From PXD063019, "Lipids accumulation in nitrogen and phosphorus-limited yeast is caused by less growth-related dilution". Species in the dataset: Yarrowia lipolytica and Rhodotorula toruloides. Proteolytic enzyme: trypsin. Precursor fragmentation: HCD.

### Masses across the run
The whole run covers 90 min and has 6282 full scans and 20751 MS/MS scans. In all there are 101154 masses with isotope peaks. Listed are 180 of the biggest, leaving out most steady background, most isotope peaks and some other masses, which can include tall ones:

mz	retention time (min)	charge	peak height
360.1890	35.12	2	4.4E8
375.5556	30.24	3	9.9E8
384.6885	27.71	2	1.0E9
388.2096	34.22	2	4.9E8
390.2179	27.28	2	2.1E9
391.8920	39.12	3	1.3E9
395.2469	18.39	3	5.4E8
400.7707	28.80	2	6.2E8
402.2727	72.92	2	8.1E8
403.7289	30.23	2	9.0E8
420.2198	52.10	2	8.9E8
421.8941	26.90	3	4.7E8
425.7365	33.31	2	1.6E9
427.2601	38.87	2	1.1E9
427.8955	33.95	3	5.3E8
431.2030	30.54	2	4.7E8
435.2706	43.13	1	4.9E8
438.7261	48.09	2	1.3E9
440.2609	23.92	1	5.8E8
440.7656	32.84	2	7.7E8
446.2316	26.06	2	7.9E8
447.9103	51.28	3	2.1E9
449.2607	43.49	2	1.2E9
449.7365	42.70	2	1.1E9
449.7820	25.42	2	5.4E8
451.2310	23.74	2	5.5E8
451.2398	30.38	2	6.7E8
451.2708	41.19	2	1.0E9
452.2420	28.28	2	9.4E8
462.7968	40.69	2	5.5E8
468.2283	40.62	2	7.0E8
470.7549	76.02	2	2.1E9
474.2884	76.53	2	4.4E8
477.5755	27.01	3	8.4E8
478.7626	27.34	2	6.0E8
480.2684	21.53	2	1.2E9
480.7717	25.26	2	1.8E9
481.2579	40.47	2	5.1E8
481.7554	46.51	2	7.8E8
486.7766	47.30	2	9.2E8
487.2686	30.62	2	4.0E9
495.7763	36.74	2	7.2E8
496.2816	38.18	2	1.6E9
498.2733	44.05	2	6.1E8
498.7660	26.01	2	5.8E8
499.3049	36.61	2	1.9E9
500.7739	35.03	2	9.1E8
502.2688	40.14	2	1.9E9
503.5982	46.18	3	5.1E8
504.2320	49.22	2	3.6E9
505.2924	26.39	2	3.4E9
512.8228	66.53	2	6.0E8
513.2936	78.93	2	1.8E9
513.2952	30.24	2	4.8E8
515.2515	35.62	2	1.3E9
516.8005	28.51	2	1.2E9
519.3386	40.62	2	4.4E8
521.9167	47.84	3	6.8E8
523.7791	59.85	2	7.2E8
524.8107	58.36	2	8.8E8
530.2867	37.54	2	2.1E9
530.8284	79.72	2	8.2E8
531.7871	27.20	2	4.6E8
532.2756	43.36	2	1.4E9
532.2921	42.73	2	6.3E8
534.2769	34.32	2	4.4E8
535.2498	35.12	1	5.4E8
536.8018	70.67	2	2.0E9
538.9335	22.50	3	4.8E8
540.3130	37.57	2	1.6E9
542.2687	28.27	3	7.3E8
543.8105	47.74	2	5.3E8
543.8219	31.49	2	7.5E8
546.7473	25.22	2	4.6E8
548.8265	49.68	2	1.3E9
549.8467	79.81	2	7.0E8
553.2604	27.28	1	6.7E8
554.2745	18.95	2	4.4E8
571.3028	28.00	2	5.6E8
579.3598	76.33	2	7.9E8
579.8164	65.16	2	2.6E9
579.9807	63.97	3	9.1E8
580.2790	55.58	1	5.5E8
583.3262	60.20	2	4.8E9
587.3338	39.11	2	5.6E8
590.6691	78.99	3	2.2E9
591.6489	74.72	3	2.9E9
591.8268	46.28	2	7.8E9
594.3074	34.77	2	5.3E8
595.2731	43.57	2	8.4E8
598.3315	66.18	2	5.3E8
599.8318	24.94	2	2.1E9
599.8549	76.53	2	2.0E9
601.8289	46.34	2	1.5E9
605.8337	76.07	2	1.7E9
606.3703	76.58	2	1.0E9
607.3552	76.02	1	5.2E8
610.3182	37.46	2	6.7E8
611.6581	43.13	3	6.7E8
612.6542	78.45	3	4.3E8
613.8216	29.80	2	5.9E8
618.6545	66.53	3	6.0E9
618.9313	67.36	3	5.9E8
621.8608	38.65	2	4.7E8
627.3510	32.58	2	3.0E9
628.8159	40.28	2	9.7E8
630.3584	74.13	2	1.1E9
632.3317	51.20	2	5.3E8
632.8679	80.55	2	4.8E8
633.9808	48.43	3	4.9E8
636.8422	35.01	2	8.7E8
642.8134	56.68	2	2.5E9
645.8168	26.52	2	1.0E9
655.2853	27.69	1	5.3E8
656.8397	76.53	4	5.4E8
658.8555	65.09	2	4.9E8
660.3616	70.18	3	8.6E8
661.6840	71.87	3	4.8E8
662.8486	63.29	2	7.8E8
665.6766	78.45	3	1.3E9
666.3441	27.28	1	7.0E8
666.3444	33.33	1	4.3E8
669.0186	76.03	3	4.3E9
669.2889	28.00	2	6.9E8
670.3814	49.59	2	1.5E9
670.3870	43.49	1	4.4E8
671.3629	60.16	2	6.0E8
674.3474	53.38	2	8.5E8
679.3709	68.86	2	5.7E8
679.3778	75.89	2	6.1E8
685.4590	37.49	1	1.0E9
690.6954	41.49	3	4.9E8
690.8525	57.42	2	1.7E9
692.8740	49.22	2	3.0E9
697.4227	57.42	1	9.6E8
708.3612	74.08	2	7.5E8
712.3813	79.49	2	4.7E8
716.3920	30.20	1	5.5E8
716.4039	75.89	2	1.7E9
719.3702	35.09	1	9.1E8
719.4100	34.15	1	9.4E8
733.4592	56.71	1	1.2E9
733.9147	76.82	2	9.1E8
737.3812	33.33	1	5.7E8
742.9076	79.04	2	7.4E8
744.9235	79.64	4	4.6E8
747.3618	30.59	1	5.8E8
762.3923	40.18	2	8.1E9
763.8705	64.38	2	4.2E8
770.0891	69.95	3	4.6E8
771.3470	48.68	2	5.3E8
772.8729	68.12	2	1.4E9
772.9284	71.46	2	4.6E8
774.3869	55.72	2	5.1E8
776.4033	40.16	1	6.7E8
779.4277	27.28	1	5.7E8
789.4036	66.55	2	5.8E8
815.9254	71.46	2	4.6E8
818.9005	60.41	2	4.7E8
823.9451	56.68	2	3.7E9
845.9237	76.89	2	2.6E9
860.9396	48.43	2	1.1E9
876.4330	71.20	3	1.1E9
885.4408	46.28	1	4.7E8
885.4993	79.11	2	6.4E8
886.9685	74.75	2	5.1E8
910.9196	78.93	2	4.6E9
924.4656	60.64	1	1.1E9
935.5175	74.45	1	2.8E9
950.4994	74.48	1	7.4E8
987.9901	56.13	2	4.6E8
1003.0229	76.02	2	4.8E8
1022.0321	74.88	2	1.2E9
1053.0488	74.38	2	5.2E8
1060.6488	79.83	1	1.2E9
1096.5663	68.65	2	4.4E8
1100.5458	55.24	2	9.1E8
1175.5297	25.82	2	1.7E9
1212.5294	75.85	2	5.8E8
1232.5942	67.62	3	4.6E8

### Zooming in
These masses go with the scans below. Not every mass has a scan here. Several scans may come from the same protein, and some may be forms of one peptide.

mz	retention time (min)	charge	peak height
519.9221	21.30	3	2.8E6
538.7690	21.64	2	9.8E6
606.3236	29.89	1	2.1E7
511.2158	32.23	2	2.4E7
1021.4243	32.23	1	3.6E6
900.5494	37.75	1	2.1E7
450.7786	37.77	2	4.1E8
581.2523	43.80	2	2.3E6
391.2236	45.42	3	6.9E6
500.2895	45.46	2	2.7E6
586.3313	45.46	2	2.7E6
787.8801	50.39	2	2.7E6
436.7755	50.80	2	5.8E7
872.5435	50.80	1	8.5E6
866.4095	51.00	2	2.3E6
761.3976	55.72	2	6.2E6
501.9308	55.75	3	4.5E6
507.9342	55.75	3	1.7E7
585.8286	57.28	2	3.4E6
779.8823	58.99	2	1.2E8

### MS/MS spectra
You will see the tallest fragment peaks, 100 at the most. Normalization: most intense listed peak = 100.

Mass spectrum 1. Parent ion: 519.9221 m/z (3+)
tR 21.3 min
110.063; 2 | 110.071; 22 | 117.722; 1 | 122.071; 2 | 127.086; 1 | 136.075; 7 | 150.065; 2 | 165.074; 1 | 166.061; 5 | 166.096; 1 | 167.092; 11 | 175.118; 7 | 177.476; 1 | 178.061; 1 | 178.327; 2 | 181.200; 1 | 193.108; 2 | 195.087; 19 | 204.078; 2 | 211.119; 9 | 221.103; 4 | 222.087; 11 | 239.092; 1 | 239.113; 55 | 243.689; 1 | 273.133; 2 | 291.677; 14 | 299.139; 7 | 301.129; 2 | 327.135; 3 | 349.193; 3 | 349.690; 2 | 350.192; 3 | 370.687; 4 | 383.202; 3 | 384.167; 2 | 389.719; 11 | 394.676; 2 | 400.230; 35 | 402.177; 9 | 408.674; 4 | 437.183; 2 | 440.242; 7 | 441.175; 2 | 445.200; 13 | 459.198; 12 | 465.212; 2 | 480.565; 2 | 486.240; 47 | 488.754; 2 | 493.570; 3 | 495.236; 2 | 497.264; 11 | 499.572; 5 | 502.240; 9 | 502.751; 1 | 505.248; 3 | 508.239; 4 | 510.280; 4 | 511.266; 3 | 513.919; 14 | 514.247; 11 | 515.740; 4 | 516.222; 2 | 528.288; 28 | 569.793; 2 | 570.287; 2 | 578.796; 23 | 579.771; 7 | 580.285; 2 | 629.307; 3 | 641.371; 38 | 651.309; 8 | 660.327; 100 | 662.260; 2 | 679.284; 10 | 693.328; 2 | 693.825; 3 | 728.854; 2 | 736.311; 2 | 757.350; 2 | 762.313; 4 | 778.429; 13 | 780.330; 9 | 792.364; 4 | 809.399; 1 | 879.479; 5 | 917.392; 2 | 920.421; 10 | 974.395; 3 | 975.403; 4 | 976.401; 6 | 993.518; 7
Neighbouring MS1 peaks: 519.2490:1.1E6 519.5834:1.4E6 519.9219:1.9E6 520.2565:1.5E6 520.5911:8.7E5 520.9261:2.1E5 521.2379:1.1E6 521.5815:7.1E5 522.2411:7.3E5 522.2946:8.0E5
Match: THYYNTHLQPQR
Chance of being right: 99%
Protein: Putative DNA 3'-phosphatase Tpp1 (FGENESH: predicted gene_8.69, A0A0K3CHG3)
Assignments: 110.071 -> imm(H), 136.075 -> imm(Y), 175.118 -> y1, 211.119 -> a2, 221.103 -> b2-H2O, 239.113 -> b2, 273.133 -> int. HY-CO, 299.139 -> int. YY-CO, 301.129 -> int. HY, 327.135 -> int. YY, 383.202 -> y3-NH3, 384.167 -> b3-H2O, 389.719 -> y6++, 400.230 -> y3, 402.177 -> b3, 440.242 -> y7++, 441.175 -> int. YYN, 459.198 -> b7++, 486.240 -> y11+++, 488.754 -> y8-NH3++, 497.264 -> y8++, 510.280 -> y4-H2O, 511.266 -> y4-NH3, 513.919 -> prec-H2O+++, 514.247 -> prec-NH3+++, 515.740 -> b8++, 516.222 -> int. YNTH, 528.288 -> y4, 569.793 -> y9-H2O++, 570.287 -> y9-NH3++, 578.796 -> y9++, 579.771 -> b9++, 641.371 -> y5, 660.327 -> y10++, 662.260 -> b5-NH3, 679.284 -> b5, 728.854 -> y11++, 762.313 -> b6-H2O, 778.429 -> y6, 780.330 -> b6, 879.479 -> y7, 917.392 -> b7, 993.518 -> y8

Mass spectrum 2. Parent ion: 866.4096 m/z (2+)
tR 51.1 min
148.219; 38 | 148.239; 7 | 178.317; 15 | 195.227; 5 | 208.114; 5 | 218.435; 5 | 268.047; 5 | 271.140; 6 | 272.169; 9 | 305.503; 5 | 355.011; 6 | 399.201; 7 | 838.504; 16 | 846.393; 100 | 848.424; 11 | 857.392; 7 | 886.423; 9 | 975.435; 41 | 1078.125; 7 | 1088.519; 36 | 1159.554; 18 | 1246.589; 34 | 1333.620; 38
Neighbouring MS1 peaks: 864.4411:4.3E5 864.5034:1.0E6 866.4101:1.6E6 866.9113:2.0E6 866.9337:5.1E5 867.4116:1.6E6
Match: VGNQSSALEPNMTMPR
Chance of being right: 99%
Protein: Inositol hexakisphosphate and diphosphoinositol-pentakisphosphate kinase (AAT19DRAFT_10341, A0A2T0A0H9)
Assignments: 271.140 -> b3, 272.169 -> y2, 399.201 -> b4, 846.393 -> y7, 886.423 -> b9, 975.435 -> y8, 1088.519 -> y9, 1159.554 -> y10, 1246.589 -> y11, 1333.620 -> y12

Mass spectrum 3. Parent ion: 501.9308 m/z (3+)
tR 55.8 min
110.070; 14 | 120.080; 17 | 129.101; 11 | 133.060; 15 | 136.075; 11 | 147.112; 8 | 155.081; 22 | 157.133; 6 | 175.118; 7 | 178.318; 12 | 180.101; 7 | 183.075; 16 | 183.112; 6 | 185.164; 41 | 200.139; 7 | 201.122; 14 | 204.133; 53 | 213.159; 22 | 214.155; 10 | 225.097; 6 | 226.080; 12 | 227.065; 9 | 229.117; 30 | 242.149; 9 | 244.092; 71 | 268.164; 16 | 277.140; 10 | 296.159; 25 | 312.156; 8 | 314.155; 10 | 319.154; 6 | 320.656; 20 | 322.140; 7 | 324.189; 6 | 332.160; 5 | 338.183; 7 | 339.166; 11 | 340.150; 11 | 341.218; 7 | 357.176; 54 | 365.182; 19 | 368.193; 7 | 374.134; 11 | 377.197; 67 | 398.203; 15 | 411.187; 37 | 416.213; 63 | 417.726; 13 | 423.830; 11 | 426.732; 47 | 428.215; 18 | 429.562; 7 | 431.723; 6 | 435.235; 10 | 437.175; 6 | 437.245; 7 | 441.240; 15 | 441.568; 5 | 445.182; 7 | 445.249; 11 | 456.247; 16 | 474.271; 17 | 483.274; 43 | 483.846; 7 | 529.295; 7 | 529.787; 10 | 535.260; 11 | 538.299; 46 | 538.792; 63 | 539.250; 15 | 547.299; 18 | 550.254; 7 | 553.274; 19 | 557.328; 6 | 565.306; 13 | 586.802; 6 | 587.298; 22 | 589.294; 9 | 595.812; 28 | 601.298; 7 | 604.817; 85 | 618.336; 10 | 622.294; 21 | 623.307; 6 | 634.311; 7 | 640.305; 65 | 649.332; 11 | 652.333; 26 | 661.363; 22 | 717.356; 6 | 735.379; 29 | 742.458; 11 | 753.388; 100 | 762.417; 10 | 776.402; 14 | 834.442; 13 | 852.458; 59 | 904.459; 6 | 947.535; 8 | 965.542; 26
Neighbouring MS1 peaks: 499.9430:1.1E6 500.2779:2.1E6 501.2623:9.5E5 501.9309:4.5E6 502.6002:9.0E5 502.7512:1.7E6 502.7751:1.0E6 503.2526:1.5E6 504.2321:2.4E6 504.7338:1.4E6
Match: (pyro)-EALDQLVLSHPDGK
Chance of being right: 75%
Protein: Glutamate--tRNA ligase, mitochondrial (FGENESH: predicted gene_6.78, A0A0K3CFM2), if the peptide is right
Assignments: 110.070 -> imm(H), 129.101 -> y1-H2O, 147.112 -> y1, 155.081 -> a2, 183.075 -> b2, 183.112 -> int. LS-H2O, 185.164 -> int. LV-CO, 201.122 -> int. LS, 204.133 -> y2, 213.159 -> int. LV, 214.155 -> int. QL-CO, 225.097 -> int. SH, 229.117 -> int. LD, 242.149 -> int. QL, 244.092 -> int. DQ, 268.164 -> a3, 277.140 -> y5++, 296.159 -> b3, 320.656 -> y6++, 338.183 -> int. LSH, 341.218 -> int. QLV, 357.176 -> int. LDQ, 368.193 -> y7-H2O++, 377.197 -> y7++, 398.203 -> y4-H2O, 411.187 -> b4, 416.213 -> y4, 417.726 -> y8-H2O++, 426.732 -> y8++, 428.215 -> int. ALDQ, 435.235 -> int. LSHP, 437.175 -> int. SHPD, 441.240 -> y12+++, 456.247 -> int. DQLV, 474.271 -> y9-H2O++, 483.274 -> y9++, 535.260 -> y5-H2O, 538.299 -> y10-H2O++, 538.792 -> y10-NH3++, 539.250 -> b5, 547.299 -> y10++, 553.274 -> y5, 595.812 -> y11-H2O++, 604.817 -> y11++, 622.294 -> y6-H2O, 640.305 -> y6, 652.333 -> b6, 661.363 -> y12++, 735.379 -> y7-H2O, 753.388 -> y7, 834.442 -> y8-H2O, 852.458 -> y8, 947.535 -> y9-H2O, 965.542 -> y9

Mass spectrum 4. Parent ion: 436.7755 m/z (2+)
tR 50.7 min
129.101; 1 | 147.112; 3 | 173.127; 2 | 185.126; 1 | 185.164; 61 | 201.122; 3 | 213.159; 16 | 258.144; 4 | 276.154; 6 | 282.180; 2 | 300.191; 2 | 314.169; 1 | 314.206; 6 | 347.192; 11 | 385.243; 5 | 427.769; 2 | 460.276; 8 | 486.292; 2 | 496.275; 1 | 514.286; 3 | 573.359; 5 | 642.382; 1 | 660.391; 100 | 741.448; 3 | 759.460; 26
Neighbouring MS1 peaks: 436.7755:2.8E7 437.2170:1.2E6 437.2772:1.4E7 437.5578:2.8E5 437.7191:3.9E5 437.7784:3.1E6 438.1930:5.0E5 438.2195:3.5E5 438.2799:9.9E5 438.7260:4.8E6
Match: IVSLLAEK
Chance of being right: 99%
Protein: Eukaryotic translation initiation factor 2 subunit gamma (FGENESH: predicted gene_11.65, A0A061B552)
Assignments: 129.101 -> y1-H2O, 147.112 -> y1, 173.127 -> int. SL-CO, 185.126 -> int. LA, 185.164 -> a2, 201.122 -> int. SL, 213.159 -> b2, 258.144 -> y2-H2O, 276.154 -> y2, 282.180 -> b3-H2O, 300.191 -> b3, 314.169 -> int. LAE, 314.206 -> int. SLL, 347.192 -> y3, 385.243 -> int. SLLA, 427.769 -> prec-H2O++, 460.276 -> y4, 573.359 -> y5, 642.382 -> y6-H2O, 660.391 -> y6, 741.448 -> y7-H2O, 759.460 -> y7

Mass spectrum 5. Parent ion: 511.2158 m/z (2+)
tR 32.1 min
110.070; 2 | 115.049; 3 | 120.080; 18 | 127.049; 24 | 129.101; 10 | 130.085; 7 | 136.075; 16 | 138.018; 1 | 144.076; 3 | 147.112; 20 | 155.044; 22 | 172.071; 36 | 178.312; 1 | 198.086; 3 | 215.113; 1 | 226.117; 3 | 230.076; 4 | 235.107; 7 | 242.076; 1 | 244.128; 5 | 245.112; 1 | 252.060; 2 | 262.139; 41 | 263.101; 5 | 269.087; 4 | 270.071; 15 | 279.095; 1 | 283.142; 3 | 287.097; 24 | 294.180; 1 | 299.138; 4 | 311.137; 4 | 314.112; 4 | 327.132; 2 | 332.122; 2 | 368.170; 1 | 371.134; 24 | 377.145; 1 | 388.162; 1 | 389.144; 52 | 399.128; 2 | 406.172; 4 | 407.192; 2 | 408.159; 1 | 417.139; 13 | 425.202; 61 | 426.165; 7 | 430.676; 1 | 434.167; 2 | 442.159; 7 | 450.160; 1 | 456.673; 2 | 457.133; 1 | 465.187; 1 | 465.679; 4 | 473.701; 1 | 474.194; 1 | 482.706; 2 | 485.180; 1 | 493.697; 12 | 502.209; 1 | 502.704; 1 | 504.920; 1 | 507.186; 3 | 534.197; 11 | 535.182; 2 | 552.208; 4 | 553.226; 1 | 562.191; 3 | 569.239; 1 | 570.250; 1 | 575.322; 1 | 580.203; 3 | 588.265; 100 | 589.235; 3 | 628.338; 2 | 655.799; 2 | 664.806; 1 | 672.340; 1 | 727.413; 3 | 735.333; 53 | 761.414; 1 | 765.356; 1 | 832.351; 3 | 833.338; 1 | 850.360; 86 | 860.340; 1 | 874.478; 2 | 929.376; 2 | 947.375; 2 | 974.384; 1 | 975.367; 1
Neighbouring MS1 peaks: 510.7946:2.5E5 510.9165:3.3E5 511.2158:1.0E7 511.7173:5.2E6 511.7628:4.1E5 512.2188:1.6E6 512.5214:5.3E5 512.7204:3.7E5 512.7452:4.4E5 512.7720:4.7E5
Match: GNDFYYDK
Chance of being right: 99%
Protein: Inositol hexakisphosphate and diphosphoinositol-pentakisphosphate kinase (AAT19DRAFT_10341, A0A2T0A0H9)
Assignments: 120.080 -> imm(F), 129.101 -> y1-H2O, 130.085 -> y1-NH3, 136.075 -> imm(Y), 144.076 -> a2, 147.112 -> y1, 155.044 -> b2-NH3, 172.071 -> b2, 230.076 -> int. ND, 235.107 -> int. DF-CO, 244.128 -> y2-H2O, 245.112 -> y2-NH3, 262.139 -> y2, 263.101 -> int. DF, 269.087 -> b3-H2O, 270.071 -> b3-NH3, 279.095 -> int. YD, 283.142 -> int. FY-CO, 287.097 -> b3, 299.138 -> int. YY-CO, 311.137 -> int. FY, 327.132 -> int. YY, 368.170 -> y5++, 377.145 -> int. NDF, 406.172 -> a4, 407.192 -> y3-H2O, 417.139 -> b4-NH3, 425.202 -> y3, 426.165 -> int. DFY, 434.167 -> b4, 442.159 -> int. YYD, 473.701 -> y7-H2O++, 474.194 -> y7-NH3++, 482.706 -> y7++, 502.209 -> prec-H2O++, 502.704 -> prec-NH3++, 570.250 -> y4-H2O, 580.203 -> b5-NH3, 588.265 -> y4, 735.333 -> y5, 832.351 -> y6-H2O, 833.338 -> y6-NH3, 850.360 -> y6, 947.375 -> y7-NH3

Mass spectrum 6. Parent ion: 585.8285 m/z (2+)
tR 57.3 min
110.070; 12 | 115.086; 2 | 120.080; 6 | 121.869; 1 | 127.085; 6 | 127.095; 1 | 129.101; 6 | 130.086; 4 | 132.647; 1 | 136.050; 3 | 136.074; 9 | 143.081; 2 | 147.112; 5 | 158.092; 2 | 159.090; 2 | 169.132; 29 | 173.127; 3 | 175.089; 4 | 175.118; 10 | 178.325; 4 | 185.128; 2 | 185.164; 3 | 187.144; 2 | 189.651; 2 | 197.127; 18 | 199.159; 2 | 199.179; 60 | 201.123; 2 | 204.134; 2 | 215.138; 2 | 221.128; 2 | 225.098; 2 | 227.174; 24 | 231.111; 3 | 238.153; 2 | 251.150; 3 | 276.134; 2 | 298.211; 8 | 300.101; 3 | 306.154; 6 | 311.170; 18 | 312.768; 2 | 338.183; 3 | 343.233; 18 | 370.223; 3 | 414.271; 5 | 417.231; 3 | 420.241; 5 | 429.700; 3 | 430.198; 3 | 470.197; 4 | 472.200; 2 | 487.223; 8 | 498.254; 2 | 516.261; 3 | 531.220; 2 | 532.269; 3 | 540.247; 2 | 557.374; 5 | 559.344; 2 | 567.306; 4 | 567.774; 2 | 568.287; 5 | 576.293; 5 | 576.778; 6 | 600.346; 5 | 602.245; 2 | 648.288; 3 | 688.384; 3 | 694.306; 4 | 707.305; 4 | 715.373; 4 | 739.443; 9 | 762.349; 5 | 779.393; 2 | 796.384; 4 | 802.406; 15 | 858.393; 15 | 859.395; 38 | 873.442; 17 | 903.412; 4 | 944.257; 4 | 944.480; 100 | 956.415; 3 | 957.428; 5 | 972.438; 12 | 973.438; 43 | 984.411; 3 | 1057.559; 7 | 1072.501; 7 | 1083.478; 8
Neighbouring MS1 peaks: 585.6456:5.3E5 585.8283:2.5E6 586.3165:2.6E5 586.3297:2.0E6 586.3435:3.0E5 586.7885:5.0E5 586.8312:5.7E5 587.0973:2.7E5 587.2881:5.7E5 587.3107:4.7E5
Match: IIAASDWAPVK
Chance of being right: 99%
Protein: FGENESH: predicted gene_11.49 protein (FGENESH: predicted gene_11.49, A0A0K3CLW1)
Assignments: 129.101 -> y1-H2O, 130.086 -> y1-NH3, 147.112 -> y1, 159.090 -> imm(W), 199.179 -> a2, 227.174 -> b2, 298.211 -> b3, 343.233 -> y3, 414.271 -> y4, 470.197 -> int. DWAP, 600.346 -> y5, 715.373 -> y6, 802.406 -> y7, 873.442 -> y8, 944.480 -> y9, 1057.559 -> y10

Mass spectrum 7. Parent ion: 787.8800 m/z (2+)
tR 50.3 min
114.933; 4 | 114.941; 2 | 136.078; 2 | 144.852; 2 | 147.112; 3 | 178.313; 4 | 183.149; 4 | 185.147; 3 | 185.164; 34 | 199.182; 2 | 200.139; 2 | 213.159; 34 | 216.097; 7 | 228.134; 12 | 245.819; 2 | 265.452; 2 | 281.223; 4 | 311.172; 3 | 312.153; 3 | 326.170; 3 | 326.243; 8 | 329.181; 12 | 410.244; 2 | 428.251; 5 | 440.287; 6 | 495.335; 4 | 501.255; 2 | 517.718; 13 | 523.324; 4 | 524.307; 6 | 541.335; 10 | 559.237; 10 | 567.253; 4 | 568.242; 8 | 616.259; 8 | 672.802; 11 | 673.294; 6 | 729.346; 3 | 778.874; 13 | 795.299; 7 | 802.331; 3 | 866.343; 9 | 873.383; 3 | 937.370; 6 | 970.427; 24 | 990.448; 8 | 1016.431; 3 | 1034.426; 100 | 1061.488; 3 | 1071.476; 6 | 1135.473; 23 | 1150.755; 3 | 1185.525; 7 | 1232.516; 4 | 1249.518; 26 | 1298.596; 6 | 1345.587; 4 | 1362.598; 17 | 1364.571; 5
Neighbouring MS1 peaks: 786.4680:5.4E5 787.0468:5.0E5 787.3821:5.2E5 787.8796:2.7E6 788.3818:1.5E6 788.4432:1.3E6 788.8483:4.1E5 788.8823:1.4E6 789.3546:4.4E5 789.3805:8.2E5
Match: VILNTPAAC(nem)SM(ox)GEK
Chance of being right: 99%
Protein: Eukaryotic translation initiation factor 2 subunit gamma (FGENESH: predicted gene_11.65, A0A061B552)
Assignments: 147.112 -> y1, 185.164 -> a2, 200.139 -> int. LN-CO, 213.159 -> b2, 216.097 -> int. NT, 228.134 -> int. LN, 311.172 -> int. LNT-H2O, 326.243 -> b3, 329.181 -> int. LNT, 440.287 -> b4, 517.718 -> y9++, 523.324 -> b5-H2O, 524.307 -> b5-NH3, 541.335 -> b5, 559.237 -> y10-H2O++, 568.242 -> y10++, 616.259 -> y11-H2O++, 672.802 -> y12-H2O++, 673.294 -> y12-NH3++, 729.346 -> y13-H2O++, 778.874 -> prec-H2O++, 795.299 -> y6, 866.343 -> y7, 937.370 -> y8, 970.427 -> y9-CH4SO, 1034.426 -> y9, 1071.476 -> y10-CH4SO, 1135.473 -> y10, 1185.525 -> y11-CH4SO, 1249.518 -> y11, 1298.596 -> y12-CH4SO, 1345.587 -> y12-NH3, 1362.598 -> y12

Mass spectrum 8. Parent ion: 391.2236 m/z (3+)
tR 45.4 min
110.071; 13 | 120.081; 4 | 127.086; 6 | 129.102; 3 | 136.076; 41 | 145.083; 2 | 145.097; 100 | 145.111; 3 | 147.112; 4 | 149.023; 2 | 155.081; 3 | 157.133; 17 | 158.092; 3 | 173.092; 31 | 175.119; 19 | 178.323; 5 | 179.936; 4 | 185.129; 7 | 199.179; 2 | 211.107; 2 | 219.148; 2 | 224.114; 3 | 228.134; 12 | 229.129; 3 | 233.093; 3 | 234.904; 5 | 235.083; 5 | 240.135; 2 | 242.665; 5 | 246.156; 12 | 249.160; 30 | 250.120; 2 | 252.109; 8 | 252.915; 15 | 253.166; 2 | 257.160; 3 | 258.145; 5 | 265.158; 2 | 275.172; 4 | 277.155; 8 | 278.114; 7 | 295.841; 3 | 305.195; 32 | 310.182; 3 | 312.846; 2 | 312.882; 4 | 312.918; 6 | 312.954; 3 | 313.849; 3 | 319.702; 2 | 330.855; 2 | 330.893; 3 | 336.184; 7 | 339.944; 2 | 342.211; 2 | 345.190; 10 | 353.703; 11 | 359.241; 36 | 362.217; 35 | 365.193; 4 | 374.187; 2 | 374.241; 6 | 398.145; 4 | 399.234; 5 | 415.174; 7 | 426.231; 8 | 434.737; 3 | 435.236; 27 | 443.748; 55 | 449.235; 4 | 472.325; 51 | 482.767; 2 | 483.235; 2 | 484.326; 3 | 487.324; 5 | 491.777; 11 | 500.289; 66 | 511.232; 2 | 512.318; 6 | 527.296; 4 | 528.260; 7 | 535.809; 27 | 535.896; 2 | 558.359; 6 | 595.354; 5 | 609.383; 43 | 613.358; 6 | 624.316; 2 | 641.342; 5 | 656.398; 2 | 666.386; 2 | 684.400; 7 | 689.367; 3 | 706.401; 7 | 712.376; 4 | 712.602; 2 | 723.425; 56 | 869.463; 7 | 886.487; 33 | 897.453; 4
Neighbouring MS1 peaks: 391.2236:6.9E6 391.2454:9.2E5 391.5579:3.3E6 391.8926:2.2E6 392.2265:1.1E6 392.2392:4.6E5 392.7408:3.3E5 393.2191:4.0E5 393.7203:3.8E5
Match: TALYNHLLAR
Chance of being right: 99%
Protein: Glutamate--tRNA ligase, mitochondrial (FGENESH: predicted gene_6.78, A0A0K3CFM2)
Assignments: 110.071 -> imm(H), 136.076 -> imm(Y), 145.097 -> a2, 155.081 -> b2-H2O, 157.133 -> int. AL-CO, 158.092 -> y1-NH3, 173.092 -> b2, 175.119 -> y1, 185.129 -> int. AL, 224.114 -> int. NH-CO, 229.129 -> y2-NH3, 246.156 -> y2, 249.160 -> int. LY-CO, 250.120 -> int. YN-CO, 252.109 -> int. NH, 277.155 -> int. LY, 278.114 -> int. YN, 305.195 -> y5++, 342.211 -> y3-NH3, 353.703 -> y6-NH3++, 359.241 -> y3, 362.217 -> y6++, 365.193 -> int. NHL, 415.174 -> int. YNH, 435.236 -> y7-NH3++, 443.748 -> y7++, 449.235 -> b4, 472.325 -> y4, 491.777 -> y8-NH3++, 500.289 -> y8++, 527.296 -> y9-NH3++, 528.260 -> int. LYNH, 535.809 -> y9++, 609.383 -> y5, 706.401 -> y6-NH3, 723.425 -> y6, 869.463 -> y7-NH3, 886.487 -> y7

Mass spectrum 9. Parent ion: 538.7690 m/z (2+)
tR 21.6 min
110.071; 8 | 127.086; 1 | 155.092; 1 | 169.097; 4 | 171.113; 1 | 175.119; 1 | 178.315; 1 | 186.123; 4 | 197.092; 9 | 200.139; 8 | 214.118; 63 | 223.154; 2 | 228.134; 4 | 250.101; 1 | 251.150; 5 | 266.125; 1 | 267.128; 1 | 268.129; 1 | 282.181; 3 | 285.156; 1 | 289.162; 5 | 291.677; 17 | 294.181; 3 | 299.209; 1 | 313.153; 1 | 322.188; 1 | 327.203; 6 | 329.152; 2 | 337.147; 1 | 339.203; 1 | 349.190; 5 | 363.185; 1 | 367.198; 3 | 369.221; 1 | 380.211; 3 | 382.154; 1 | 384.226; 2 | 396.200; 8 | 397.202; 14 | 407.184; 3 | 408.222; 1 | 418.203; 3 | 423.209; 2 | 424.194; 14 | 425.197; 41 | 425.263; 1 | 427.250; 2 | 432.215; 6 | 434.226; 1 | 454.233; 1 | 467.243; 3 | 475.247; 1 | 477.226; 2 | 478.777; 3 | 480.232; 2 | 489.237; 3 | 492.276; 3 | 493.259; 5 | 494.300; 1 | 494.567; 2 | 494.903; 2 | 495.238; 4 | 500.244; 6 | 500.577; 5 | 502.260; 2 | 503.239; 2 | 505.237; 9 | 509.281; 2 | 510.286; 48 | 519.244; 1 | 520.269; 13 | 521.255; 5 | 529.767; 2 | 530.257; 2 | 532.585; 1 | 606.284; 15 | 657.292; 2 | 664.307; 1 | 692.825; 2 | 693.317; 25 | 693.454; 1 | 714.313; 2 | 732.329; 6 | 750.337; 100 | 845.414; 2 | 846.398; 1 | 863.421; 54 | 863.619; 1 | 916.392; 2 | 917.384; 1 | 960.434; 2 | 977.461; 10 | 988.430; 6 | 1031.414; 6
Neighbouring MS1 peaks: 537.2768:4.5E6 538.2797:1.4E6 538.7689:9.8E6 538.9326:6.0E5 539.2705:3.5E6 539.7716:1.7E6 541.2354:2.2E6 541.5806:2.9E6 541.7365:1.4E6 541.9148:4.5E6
Match: VNIGSTSEGGR
Chance of being right: 99%
Protein: Eukaryotic translation initiation factor 2 subunit gamma (FGENESH: predicted gene_11.65, A0A061B552)
Assignments: 171.113 -> int. IG, 175.119 -> y1, 186.123 -> a2, 197.092 -> b2-NH3, 200.139 -> int. NI-CO, 214.118 -> b2, 228.134 -> int. NI, 285.156 -> int. NIG, 289.162 -> y3, 299.209 -> a3, 327.203 -> b3, 367.198 -> b4-NH3, 384.226 -> b4, 418.203 -> y4, 423.209 -> y9-H2O++, 432.215 -> y9++, 454.233 -> b5-NH3, 480.232 -> y10-H2O++, 489.237 -> y10++, 505.237 -> y5, 529.767 -> prec-H2O++, 530.257 -> prec-NH3++, 606.284 -> y6, 693.317 -> y7, 732.329 -> y8-H2O, 750.337 -> y8, 846.398 -> y9-NH3, 863.421 -> y9, 960.434 -> y10-NH3, 977.461 -> y10

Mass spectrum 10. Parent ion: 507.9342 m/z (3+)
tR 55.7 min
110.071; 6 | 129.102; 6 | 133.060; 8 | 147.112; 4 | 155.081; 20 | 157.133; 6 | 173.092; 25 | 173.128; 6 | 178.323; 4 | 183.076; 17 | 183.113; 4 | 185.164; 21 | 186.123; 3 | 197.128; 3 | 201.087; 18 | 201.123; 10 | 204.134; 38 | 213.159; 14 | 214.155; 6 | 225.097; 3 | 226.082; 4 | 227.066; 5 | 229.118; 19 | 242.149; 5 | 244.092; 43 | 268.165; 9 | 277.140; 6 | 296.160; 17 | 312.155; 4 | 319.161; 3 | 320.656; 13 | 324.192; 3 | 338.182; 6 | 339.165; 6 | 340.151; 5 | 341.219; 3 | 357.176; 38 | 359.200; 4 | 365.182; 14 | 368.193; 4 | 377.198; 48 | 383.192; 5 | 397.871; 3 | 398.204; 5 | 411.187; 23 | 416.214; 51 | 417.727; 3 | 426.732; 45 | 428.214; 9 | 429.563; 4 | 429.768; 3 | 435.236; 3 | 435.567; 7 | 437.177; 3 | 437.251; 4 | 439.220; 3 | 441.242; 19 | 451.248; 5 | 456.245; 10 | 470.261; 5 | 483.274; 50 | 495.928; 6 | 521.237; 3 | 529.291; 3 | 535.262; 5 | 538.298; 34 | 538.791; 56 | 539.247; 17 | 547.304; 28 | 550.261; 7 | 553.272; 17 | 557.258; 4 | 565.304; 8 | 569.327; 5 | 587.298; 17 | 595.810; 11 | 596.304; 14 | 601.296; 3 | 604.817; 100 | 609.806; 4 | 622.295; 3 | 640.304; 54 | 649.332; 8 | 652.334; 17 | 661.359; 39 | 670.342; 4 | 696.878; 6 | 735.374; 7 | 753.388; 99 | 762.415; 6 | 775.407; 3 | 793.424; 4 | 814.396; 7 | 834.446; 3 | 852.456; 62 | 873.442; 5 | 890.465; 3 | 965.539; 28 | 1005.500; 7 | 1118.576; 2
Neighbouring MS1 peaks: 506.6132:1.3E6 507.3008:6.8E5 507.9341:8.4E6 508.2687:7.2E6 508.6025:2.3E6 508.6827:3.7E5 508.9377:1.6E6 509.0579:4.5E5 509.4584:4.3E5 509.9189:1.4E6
Match: EALDQLVLSHPDGK
Chance of being right: 99%
Protein: Glutamate--tRNA ligase, mitochondrial (FGENESH: predicted gene_6.78, A0A0K3CFM2)
Assignments: 110.071 -> imm(H), 129.102 -> y1-H2O, 147.112 -> y1, 173.092 -> a2, 173.128 -> int. LS-CO, 183.076 -> b2-H2O, 183.113 -> int. LS-H2O, 185.164 -> int. LV-CO, 186.123 -> y2-H2O, 201.087 -> b2, 201.123 -> int. LS, 204.134 -> y2, 213.159 -> int. LV, 214.155 -> int. QL-CO, 225.097 -> int. SH, 229.118 -> int. LD, 242.149 -> int. QL, 244.092 -> int. DQ, 277.140 -> y5++, 296.160 -> b3-H2O, 319.161 -> y3, 320.656 -> y6++, 338.182 -> int. LSH, 341.219 -> int. QLV, 357.176 -> int. LDQ, 368.193 -> y7-H2O++, 377.198 -> y7++, 398.204 -> y4-H2O, 411.187 -> b4-H2O, 416.214 -> y4, 417.727 -> y8-H2O++, 426.732 -> y8++, 428.214 -> int. ALDQ, 435.236 -> int. LSHP, 437.177 -> int. SHPD, 437.251 -> int. VLSH, 441.242 -> y12+++, 456.245 -> int. DQLV, 470.261 -> int. LDQL, 483.274 -> y9++, 535.262 -> y5-H2O, 538.298 -> y10-H2O++, 538.791 -> y10-NH3++, 539.247 -> b5-H2O, 547.304 -> y10++, 553.272 -> y5, 557.258 -> b5, 595.810 -> y11-H2O++, 596.304 -> y11-NH3++, 604.817 -> y11++, 622.295 -> y6-H2O, 640.304 -> y6, 652.334 -> b6-H2O, 661.359 -> y12++, 670.342 -> b6, 696.878 -> y13++, 735.374 -> y7-H2O, 753.388 -> y7, 834.446 -> y8-H2O, 852.456 -> y8, 965.539 -> y9

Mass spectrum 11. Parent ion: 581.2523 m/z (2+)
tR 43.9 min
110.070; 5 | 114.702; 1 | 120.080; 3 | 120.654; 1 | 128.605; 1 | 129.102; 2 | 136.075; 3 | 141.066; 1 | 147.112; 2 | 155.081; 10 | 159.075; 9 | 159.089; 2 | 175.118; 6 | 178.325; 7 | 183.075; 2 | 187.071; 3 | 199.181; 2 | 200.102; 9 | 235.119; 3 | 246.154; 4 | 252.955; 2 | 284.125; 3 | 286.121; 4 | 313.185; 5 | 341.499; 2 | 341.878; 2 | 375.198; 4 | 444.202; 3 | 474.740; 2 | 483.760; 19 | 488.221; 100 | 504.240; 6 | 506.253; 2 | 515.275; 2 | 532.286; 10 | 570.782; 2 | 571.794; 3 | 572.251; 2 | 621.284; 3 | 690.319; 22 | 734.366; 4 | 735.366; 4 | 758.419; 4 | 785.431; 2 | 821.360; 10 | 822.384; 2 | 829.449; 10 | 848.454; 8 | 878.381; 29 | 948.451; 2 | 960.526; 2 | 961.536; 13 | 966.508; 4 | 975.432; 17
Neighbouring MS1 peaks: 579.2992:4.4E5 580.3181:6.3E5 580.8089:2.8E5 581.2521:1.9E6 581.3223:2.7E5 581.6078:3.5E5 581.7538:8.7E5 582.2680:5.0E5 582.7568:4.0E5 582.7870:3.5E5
Match: DAPGMWEEAR
Chance of being right: 99%
Protein: Putative DNA 3'-phosphatase Tpp1 (FGENESH: predicted gene_8.69, A0A0K3CHG3)
Assignments: 155.081 -> int. PG, 159.075 -> a2, 159.089 -> imm(W), 175.118 -> y1, 187.071 -> b2, 246.154 -> y2, 284.125 -> b3, 286.121 -> int. PGM, 375.198 -> y3, 488.221 -> y8++, 504.240 -> y4, 572.251 -> prec-H2O++, 690.319 -> y5, 821.360 -> y6, 878.381 -> y7, 975.432 -> y8

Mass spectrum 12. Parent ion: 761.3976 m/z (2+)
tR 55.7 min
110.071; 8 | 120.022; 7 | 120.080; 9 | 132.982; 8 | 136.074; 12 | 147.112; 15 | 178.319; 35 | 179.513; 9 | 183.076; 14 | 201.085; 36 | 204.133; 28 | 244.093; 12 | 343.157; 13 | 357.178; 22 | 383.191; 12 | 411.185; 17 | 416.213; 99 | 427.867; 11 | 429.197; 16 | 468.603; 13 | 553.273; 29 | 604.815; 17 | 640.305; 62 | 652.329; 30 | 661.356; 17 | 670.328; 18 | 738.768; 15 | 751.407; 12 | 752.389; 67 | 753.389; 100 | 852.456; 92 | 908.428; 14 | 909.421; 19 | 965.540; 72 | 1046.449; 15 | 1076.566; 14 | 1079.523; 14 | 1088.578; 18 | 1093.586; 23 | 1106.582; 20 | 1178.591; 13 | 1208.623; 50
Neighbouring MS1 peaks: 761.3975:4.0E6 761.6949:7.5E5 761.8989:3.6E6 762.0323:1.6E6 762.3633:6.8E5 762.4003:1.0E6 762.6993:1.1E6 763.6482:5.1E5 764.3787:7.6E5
The same neutral mass as scan 10, in a different charge state and at about the same time. Shared peaks include scan 10's y4, y5, y6, y7, y8, y9, y11++ and y12++.
Match: EALDQLVLSHPDGK
Chance of being right: 99%
Protein: Glutamate--tRNA ligase, mitochondrial (FGENESH: predicted gene_6.78, A0A0K3CFM2)
Assignments: 110.071 -> imm(H), 147.112 -> y1, 183.076 -> b2-H2O, 201.085 -> b2, 204.133 -> y2, 244.093 -> int. DQ, 357.178 -> int. LDQ, 411.185 -> b4-H2O, 416.213 -> y4, 429.197 -> b4, 553.273 -> y5, 604.815 -> y11++, 640.305 -> y6, 652.329 -> b6-H2O, 661.356 -> y12++, 751.407 -> b7-H2O, 752.389 -> prec-H2O++, 753.389 -> y7, 852.456 -> y8, 965.540 -> y9, 1076.566 -> y10-NH3, 1088.578 -> b10-H2O, 1093.586 -> y10, 1106.582 -> b10, 1208.623 -> y11

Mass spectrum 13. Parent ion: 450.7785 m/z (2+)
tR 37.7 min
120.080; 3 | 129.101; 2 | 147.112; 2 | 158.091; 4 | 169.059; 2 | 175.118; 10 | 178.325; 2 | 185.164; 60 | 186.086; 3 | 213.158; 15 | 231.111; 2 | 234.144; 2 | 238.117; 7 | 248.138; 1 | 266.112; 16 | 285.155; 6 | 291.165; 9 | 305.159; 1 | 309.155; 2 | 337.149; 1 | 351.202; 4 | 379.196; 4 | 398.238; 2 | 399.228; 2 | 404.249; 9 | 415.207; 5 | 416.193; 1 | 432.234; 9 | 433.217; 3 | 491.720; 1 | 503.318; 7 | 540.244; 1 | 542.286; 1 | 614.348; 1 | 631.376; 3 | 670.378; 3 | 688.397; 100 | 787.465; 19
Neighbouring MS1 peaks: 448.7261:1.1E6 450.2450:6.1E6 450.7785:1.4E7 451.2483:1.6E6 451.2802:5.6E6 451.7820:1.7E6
Match: LVGQVLGSK
Chance of being right: 99%
Protein: Eukaryotic translation initiation factor 2 subunit gamma (FGENESH: predicted gene_11.65, A0A061B552)
Assignments: 129.101 -> y1-H2O, 147.112 -> y1, 158.091 -> int. GQ-CO, 185.164 -> a2, 186.086 -> int. GQ, 213.158 -> b2, 234.144 -> y2, 285.155 -> int. VGQ, 291.165 -> y3, 398.238 -> b4, 404.249 -> y4, 503.318 -> y5, 614.348 -> y6-NH3, 631.376 -> y6, 688.397 -> y7, 787.465 -> y8

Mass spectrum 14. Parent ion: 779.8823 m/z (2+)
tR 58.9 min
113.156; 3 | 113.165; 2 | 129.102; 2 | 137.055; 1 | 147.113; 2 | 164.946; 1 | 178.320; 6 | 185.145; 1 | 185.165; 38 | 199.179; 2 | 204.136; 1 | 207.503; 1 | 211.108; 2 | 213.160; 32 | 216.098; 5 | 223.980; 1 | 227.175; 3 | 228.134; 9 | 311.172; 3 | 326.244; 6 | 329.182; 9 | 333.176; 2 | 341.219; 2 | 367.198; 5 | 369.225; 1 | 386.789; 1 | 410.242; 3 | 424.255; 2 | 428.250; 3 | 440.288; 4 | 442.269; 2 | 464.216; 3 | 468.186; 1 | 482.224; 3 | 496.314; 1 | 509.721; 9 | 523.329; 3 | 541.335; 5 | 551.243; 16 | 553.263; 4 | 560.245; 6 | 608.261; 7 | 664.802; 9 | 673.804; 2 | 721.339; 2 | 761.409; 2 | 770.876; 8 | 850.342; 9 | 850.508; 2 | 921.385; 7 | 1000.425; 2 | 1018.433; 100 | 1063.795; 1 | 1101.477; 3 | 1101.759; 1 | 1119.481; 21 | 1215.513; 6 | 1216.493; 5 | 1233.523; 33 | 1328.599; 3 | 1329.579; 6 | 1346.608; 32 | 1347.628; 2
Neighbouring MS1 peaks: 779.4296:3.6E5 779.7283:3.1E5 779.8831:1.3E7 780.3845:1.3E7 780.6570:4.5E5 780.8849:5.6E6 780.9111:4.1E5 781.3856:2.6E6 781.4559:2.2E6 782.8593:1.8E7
Compared with scan 7, the neutral mass is about 16.00 Da lighter. Recurring here: that scan's b2, b3, b4, b5 and y1. Shifted by that mass, divided by the ion's charge: that scan's y7 to 850.342, y8 to 921.385, y9 to 1018.433, y9++ to 509.721, y10 to 1119.481.
Match: VILNTPAAC(nem)SMGEK
Chance of being right: 99%
Protein: Eukaryotic translation initiation factor 2 subunit gamma (FGENESH: predicted gene_11.65, A0A061B552)
Assignments: 129.102 -> y1-H2O, 147.113 -> y1, 185.165 -> a2, 199.179 -> int. IL-CO, 213.160 -> b2, 216.098 -> int. NT, 227.175 -> int. IL, 228.134 -> int. LN, 311.172 -> int. LNT-H2O, 326.244 -> b3, 329.182 -> int. LNT, 333.176 -> y3, 341.219 -> int. ILN, 440.288 -> b4, 442.269 -> int. ILNT, 464.216 -> y4, 509.721 -> y9++, 523.329 -> b5-H2O, 541.335 -> b5, 551.243 -> y5, 560.245 -> y10++, 608.261 -> y11-H2O++, 664.802 -> y12-H2O++, 673.804 -> y12++, 721.339 -> y13-H2O++, 770.876 -> prec-H2O++, 850.342 -> y7, 921.385 -> y8, 1000.425 -> y9-H2O, 1018.433 -> y9, 1101.477 -> y10-H2O, 1119.481 -> y10, 1215.513 -> y11-H2O, 1216.493 -> y11-NH3, 1233.523 -> y11, 1328.599 -> y12-H2O, 1329.579 -> y12-NH3, 1346.608 -> y12

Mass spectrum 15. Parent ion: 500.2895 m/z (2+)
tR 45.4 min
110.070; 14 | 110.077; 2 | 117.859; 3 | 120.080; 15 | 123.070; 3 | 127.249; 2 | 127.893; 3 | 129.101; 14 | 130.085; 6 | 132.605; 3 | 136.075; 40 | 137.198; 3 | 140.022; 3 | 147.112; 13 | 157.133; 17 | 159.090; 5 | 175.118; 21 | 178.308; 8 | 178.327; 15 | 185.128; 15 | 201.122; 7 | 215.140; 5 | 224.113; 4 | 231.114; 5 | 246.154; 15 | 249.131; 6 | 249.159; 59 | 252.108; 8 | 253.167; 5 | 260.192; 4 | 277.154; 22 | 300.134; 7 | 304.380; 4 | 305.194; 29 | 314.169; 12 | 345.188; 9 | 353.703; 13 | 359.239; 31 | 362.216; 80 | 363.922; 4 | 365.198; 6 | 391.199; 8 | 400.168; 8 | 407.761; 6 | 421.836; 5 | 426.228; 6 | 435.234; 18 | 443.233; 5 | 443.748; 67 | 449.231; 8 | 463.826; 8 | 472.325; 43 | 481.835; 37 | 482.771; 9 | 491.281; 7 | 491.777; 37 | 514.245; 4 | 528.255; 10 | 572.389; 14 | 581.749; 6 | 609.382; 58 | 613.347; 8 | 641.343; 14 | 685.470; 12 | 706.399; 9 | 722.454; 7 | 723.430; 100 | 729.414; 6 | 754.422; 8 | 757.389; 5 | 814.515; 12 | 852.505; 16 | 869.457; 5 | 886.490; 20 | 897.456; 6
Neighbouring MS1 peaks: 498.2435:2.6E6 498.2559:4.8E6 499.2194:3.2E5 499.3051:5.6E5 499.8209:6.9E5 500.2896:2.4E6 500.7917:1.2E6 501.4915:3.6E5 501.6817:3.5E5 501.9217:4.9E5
Compared with scan 8, this peptide measures about 172.08 Da lighter. Shared peaks include scan 8's y3, y4, y5, y5++, y6, y6++, y7 and y7++. Shifted by that mass: scan 8's b4 to 277.154 (b2 here).
Match: LYNHLLAR
Chance of being right: 99%
Protein: Glutamate--tRNA ligase, mitochondrial (FGENESH: predicted gene_6.78, A0A0K3CFM2)
Assignments: 110.070 -> imm(H), 136.075 -> imm(Y), 157.133 -> int. LA-CO, 175.118 -> y1, 185.128 -> int. LA, 224.113 -> int. NH-CO, 246.154 -> y2, 249.159 -> a2, 252.108 -> int. NH, 277.154 -> b2, 305.194 -> y5++, 353.703 -> y6-NH3++, 359.239 -> y3, 362.216 -> y6++, 391.199 -> b3, 435.234 -> y7-NH3++, 443.748 -> y7++, 472.325 -> y4, 491.281 -> prec-H2O++, 491.777 -> prec-NH3++, 528.255 -> b4, 609.382 -> y5, 613.347 -> a5, 641.343 -> b5, 706.399 -> y6-NH3, 723.430 -> y6, 754.422 -> b6, 869.457 -> y7-NH3, 886.490 -> y7

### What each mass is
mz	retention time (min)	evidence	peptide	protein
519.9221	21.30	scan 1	THYYNTHLQPQR	Putative DNA 3'-phosphatase Tpp1 (A0A0K3CHG3)
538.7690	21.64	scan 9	VNIGSTSEGGR	Eukaryotic translation initiation factor 2 subunit gamma (A0A061B552)
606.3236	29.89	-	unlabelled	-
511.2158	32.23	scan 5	GNDFYYDK	Inositol hexakisphosphate and diphosphoinositol-pentakisphosphate kinase (A0A2T0A0H9)
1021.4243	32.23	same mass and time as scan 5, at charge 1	GNDFYYDK	Inositol hexakisphosphate and diphosphoinositol-pentakisphosphate kinase (A0A2T0A0H9)
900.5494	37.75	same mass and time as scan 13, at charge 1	LVGQVLGSK	Eukaryotic translation initiation factor 2 subunit gamma (A0A061B552)
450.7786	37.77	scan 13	LVGQVLGSK	Eukaryotic translation initiation factor 2 subunit gamma (A0A061B552)
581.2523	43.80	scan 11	DAPGMWEEAR	Putative DNA 3'-phosphatase Tpp1 (A0A0K3CHG3)
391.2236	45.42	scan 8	TALYNHLLAR	Glutamate--tRNA ligase, mitochondrial (A0A0K3CFM2)
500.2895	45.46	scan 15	LYNHLLAR	Glutamate--tRNA ligase, mitochondrial (A0A0K3CFM2)
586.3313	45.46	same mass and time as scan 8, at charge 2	TALYNHLLAR	Glutamate--tRNA ligase, mitochondrial (A0A0K3CFM2)
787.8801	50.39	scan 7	VILNTPAAC(nem)SM(ox)GEK	Eukaryotic translation initiation factor 2 subunit gamma (A0A061B552)
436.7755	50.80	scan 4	IVSLLAEK	Eukaryotic translation initiation factor 2 subunit gamma (A0A061B552)
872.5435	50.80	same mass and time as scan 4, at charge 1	IVSLLAEK	Eukaryotic translation initiation factor 2 subunit gamma (A0A061B552)
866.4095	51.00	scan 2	VGNQSSALEPNMTMPR	Inositol hexakisphosphate and diphosphoinositol-pentakisphosphate kinase (A0A2T0A0H9)
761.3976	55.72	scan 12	EALDQLVLSHPDGK	Glutamate--tRNA ligase, mitochondrial (A0A0K3CFM2)
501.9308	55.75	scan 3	(pyro)-EALDQLVLSHPDGK (uncertain)	Glutamate--tRNA ligase, mitochondrial (A0A0K3CFM2), if the peptide is right
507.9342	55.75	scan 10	EALDQLVLSHPDGK	Glutamate--tRNA ligase, mitochondrial (A0A0K3CFM2)
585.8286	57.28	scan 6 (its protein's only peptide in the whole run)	IIAASDWAPVK	FGENESH: predicted gene_11.49 protein (A0A0K3CLW1) (rests on one peptide)
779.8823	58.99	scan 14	VILNTPAAC(nem)SMGEK	Eukaryotic translation initiation factor 2 subunit gamma (A0A061B552)

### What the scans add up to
- Scans 1 and 11: 2 peptides of Putative DNA 3'-phosphatase Tpp1 (FGENESH: predicted gene_8.69, A0A0K3CHG3). These scans cover residues 323-334 and 534-543 of its 562 residues.
- Scans 2 and 5: 2 peptides of Inositol hexakisphosphate and diphosphoinositol-pentakisphosphate kinase (AAT19DRAFT_10341, A0A2T0A0H9). These scans cover residues 211-226 and 328-335 of its 952 residues.
- Scans 4, 7, 9, 13 and 14: 4 peptides of Eukaryotic translation initiation factor 2 subunit gamma (FGENESH: predicted gene_11.65, A0A061B552). These scans cover residues 352-359, 387-395, 439-449 and 460-473 of its 503 residues.
- Scans 8, 10, 12 and 15: 3 peptides of Glutamate--tRNA ligase, mitochondrial (FGENESH: predicted gene_6.78, A0A0K3CFM2). These scans cover residues 71-80 and 516-529 of its 581 residues. Scan 3 may belong here too.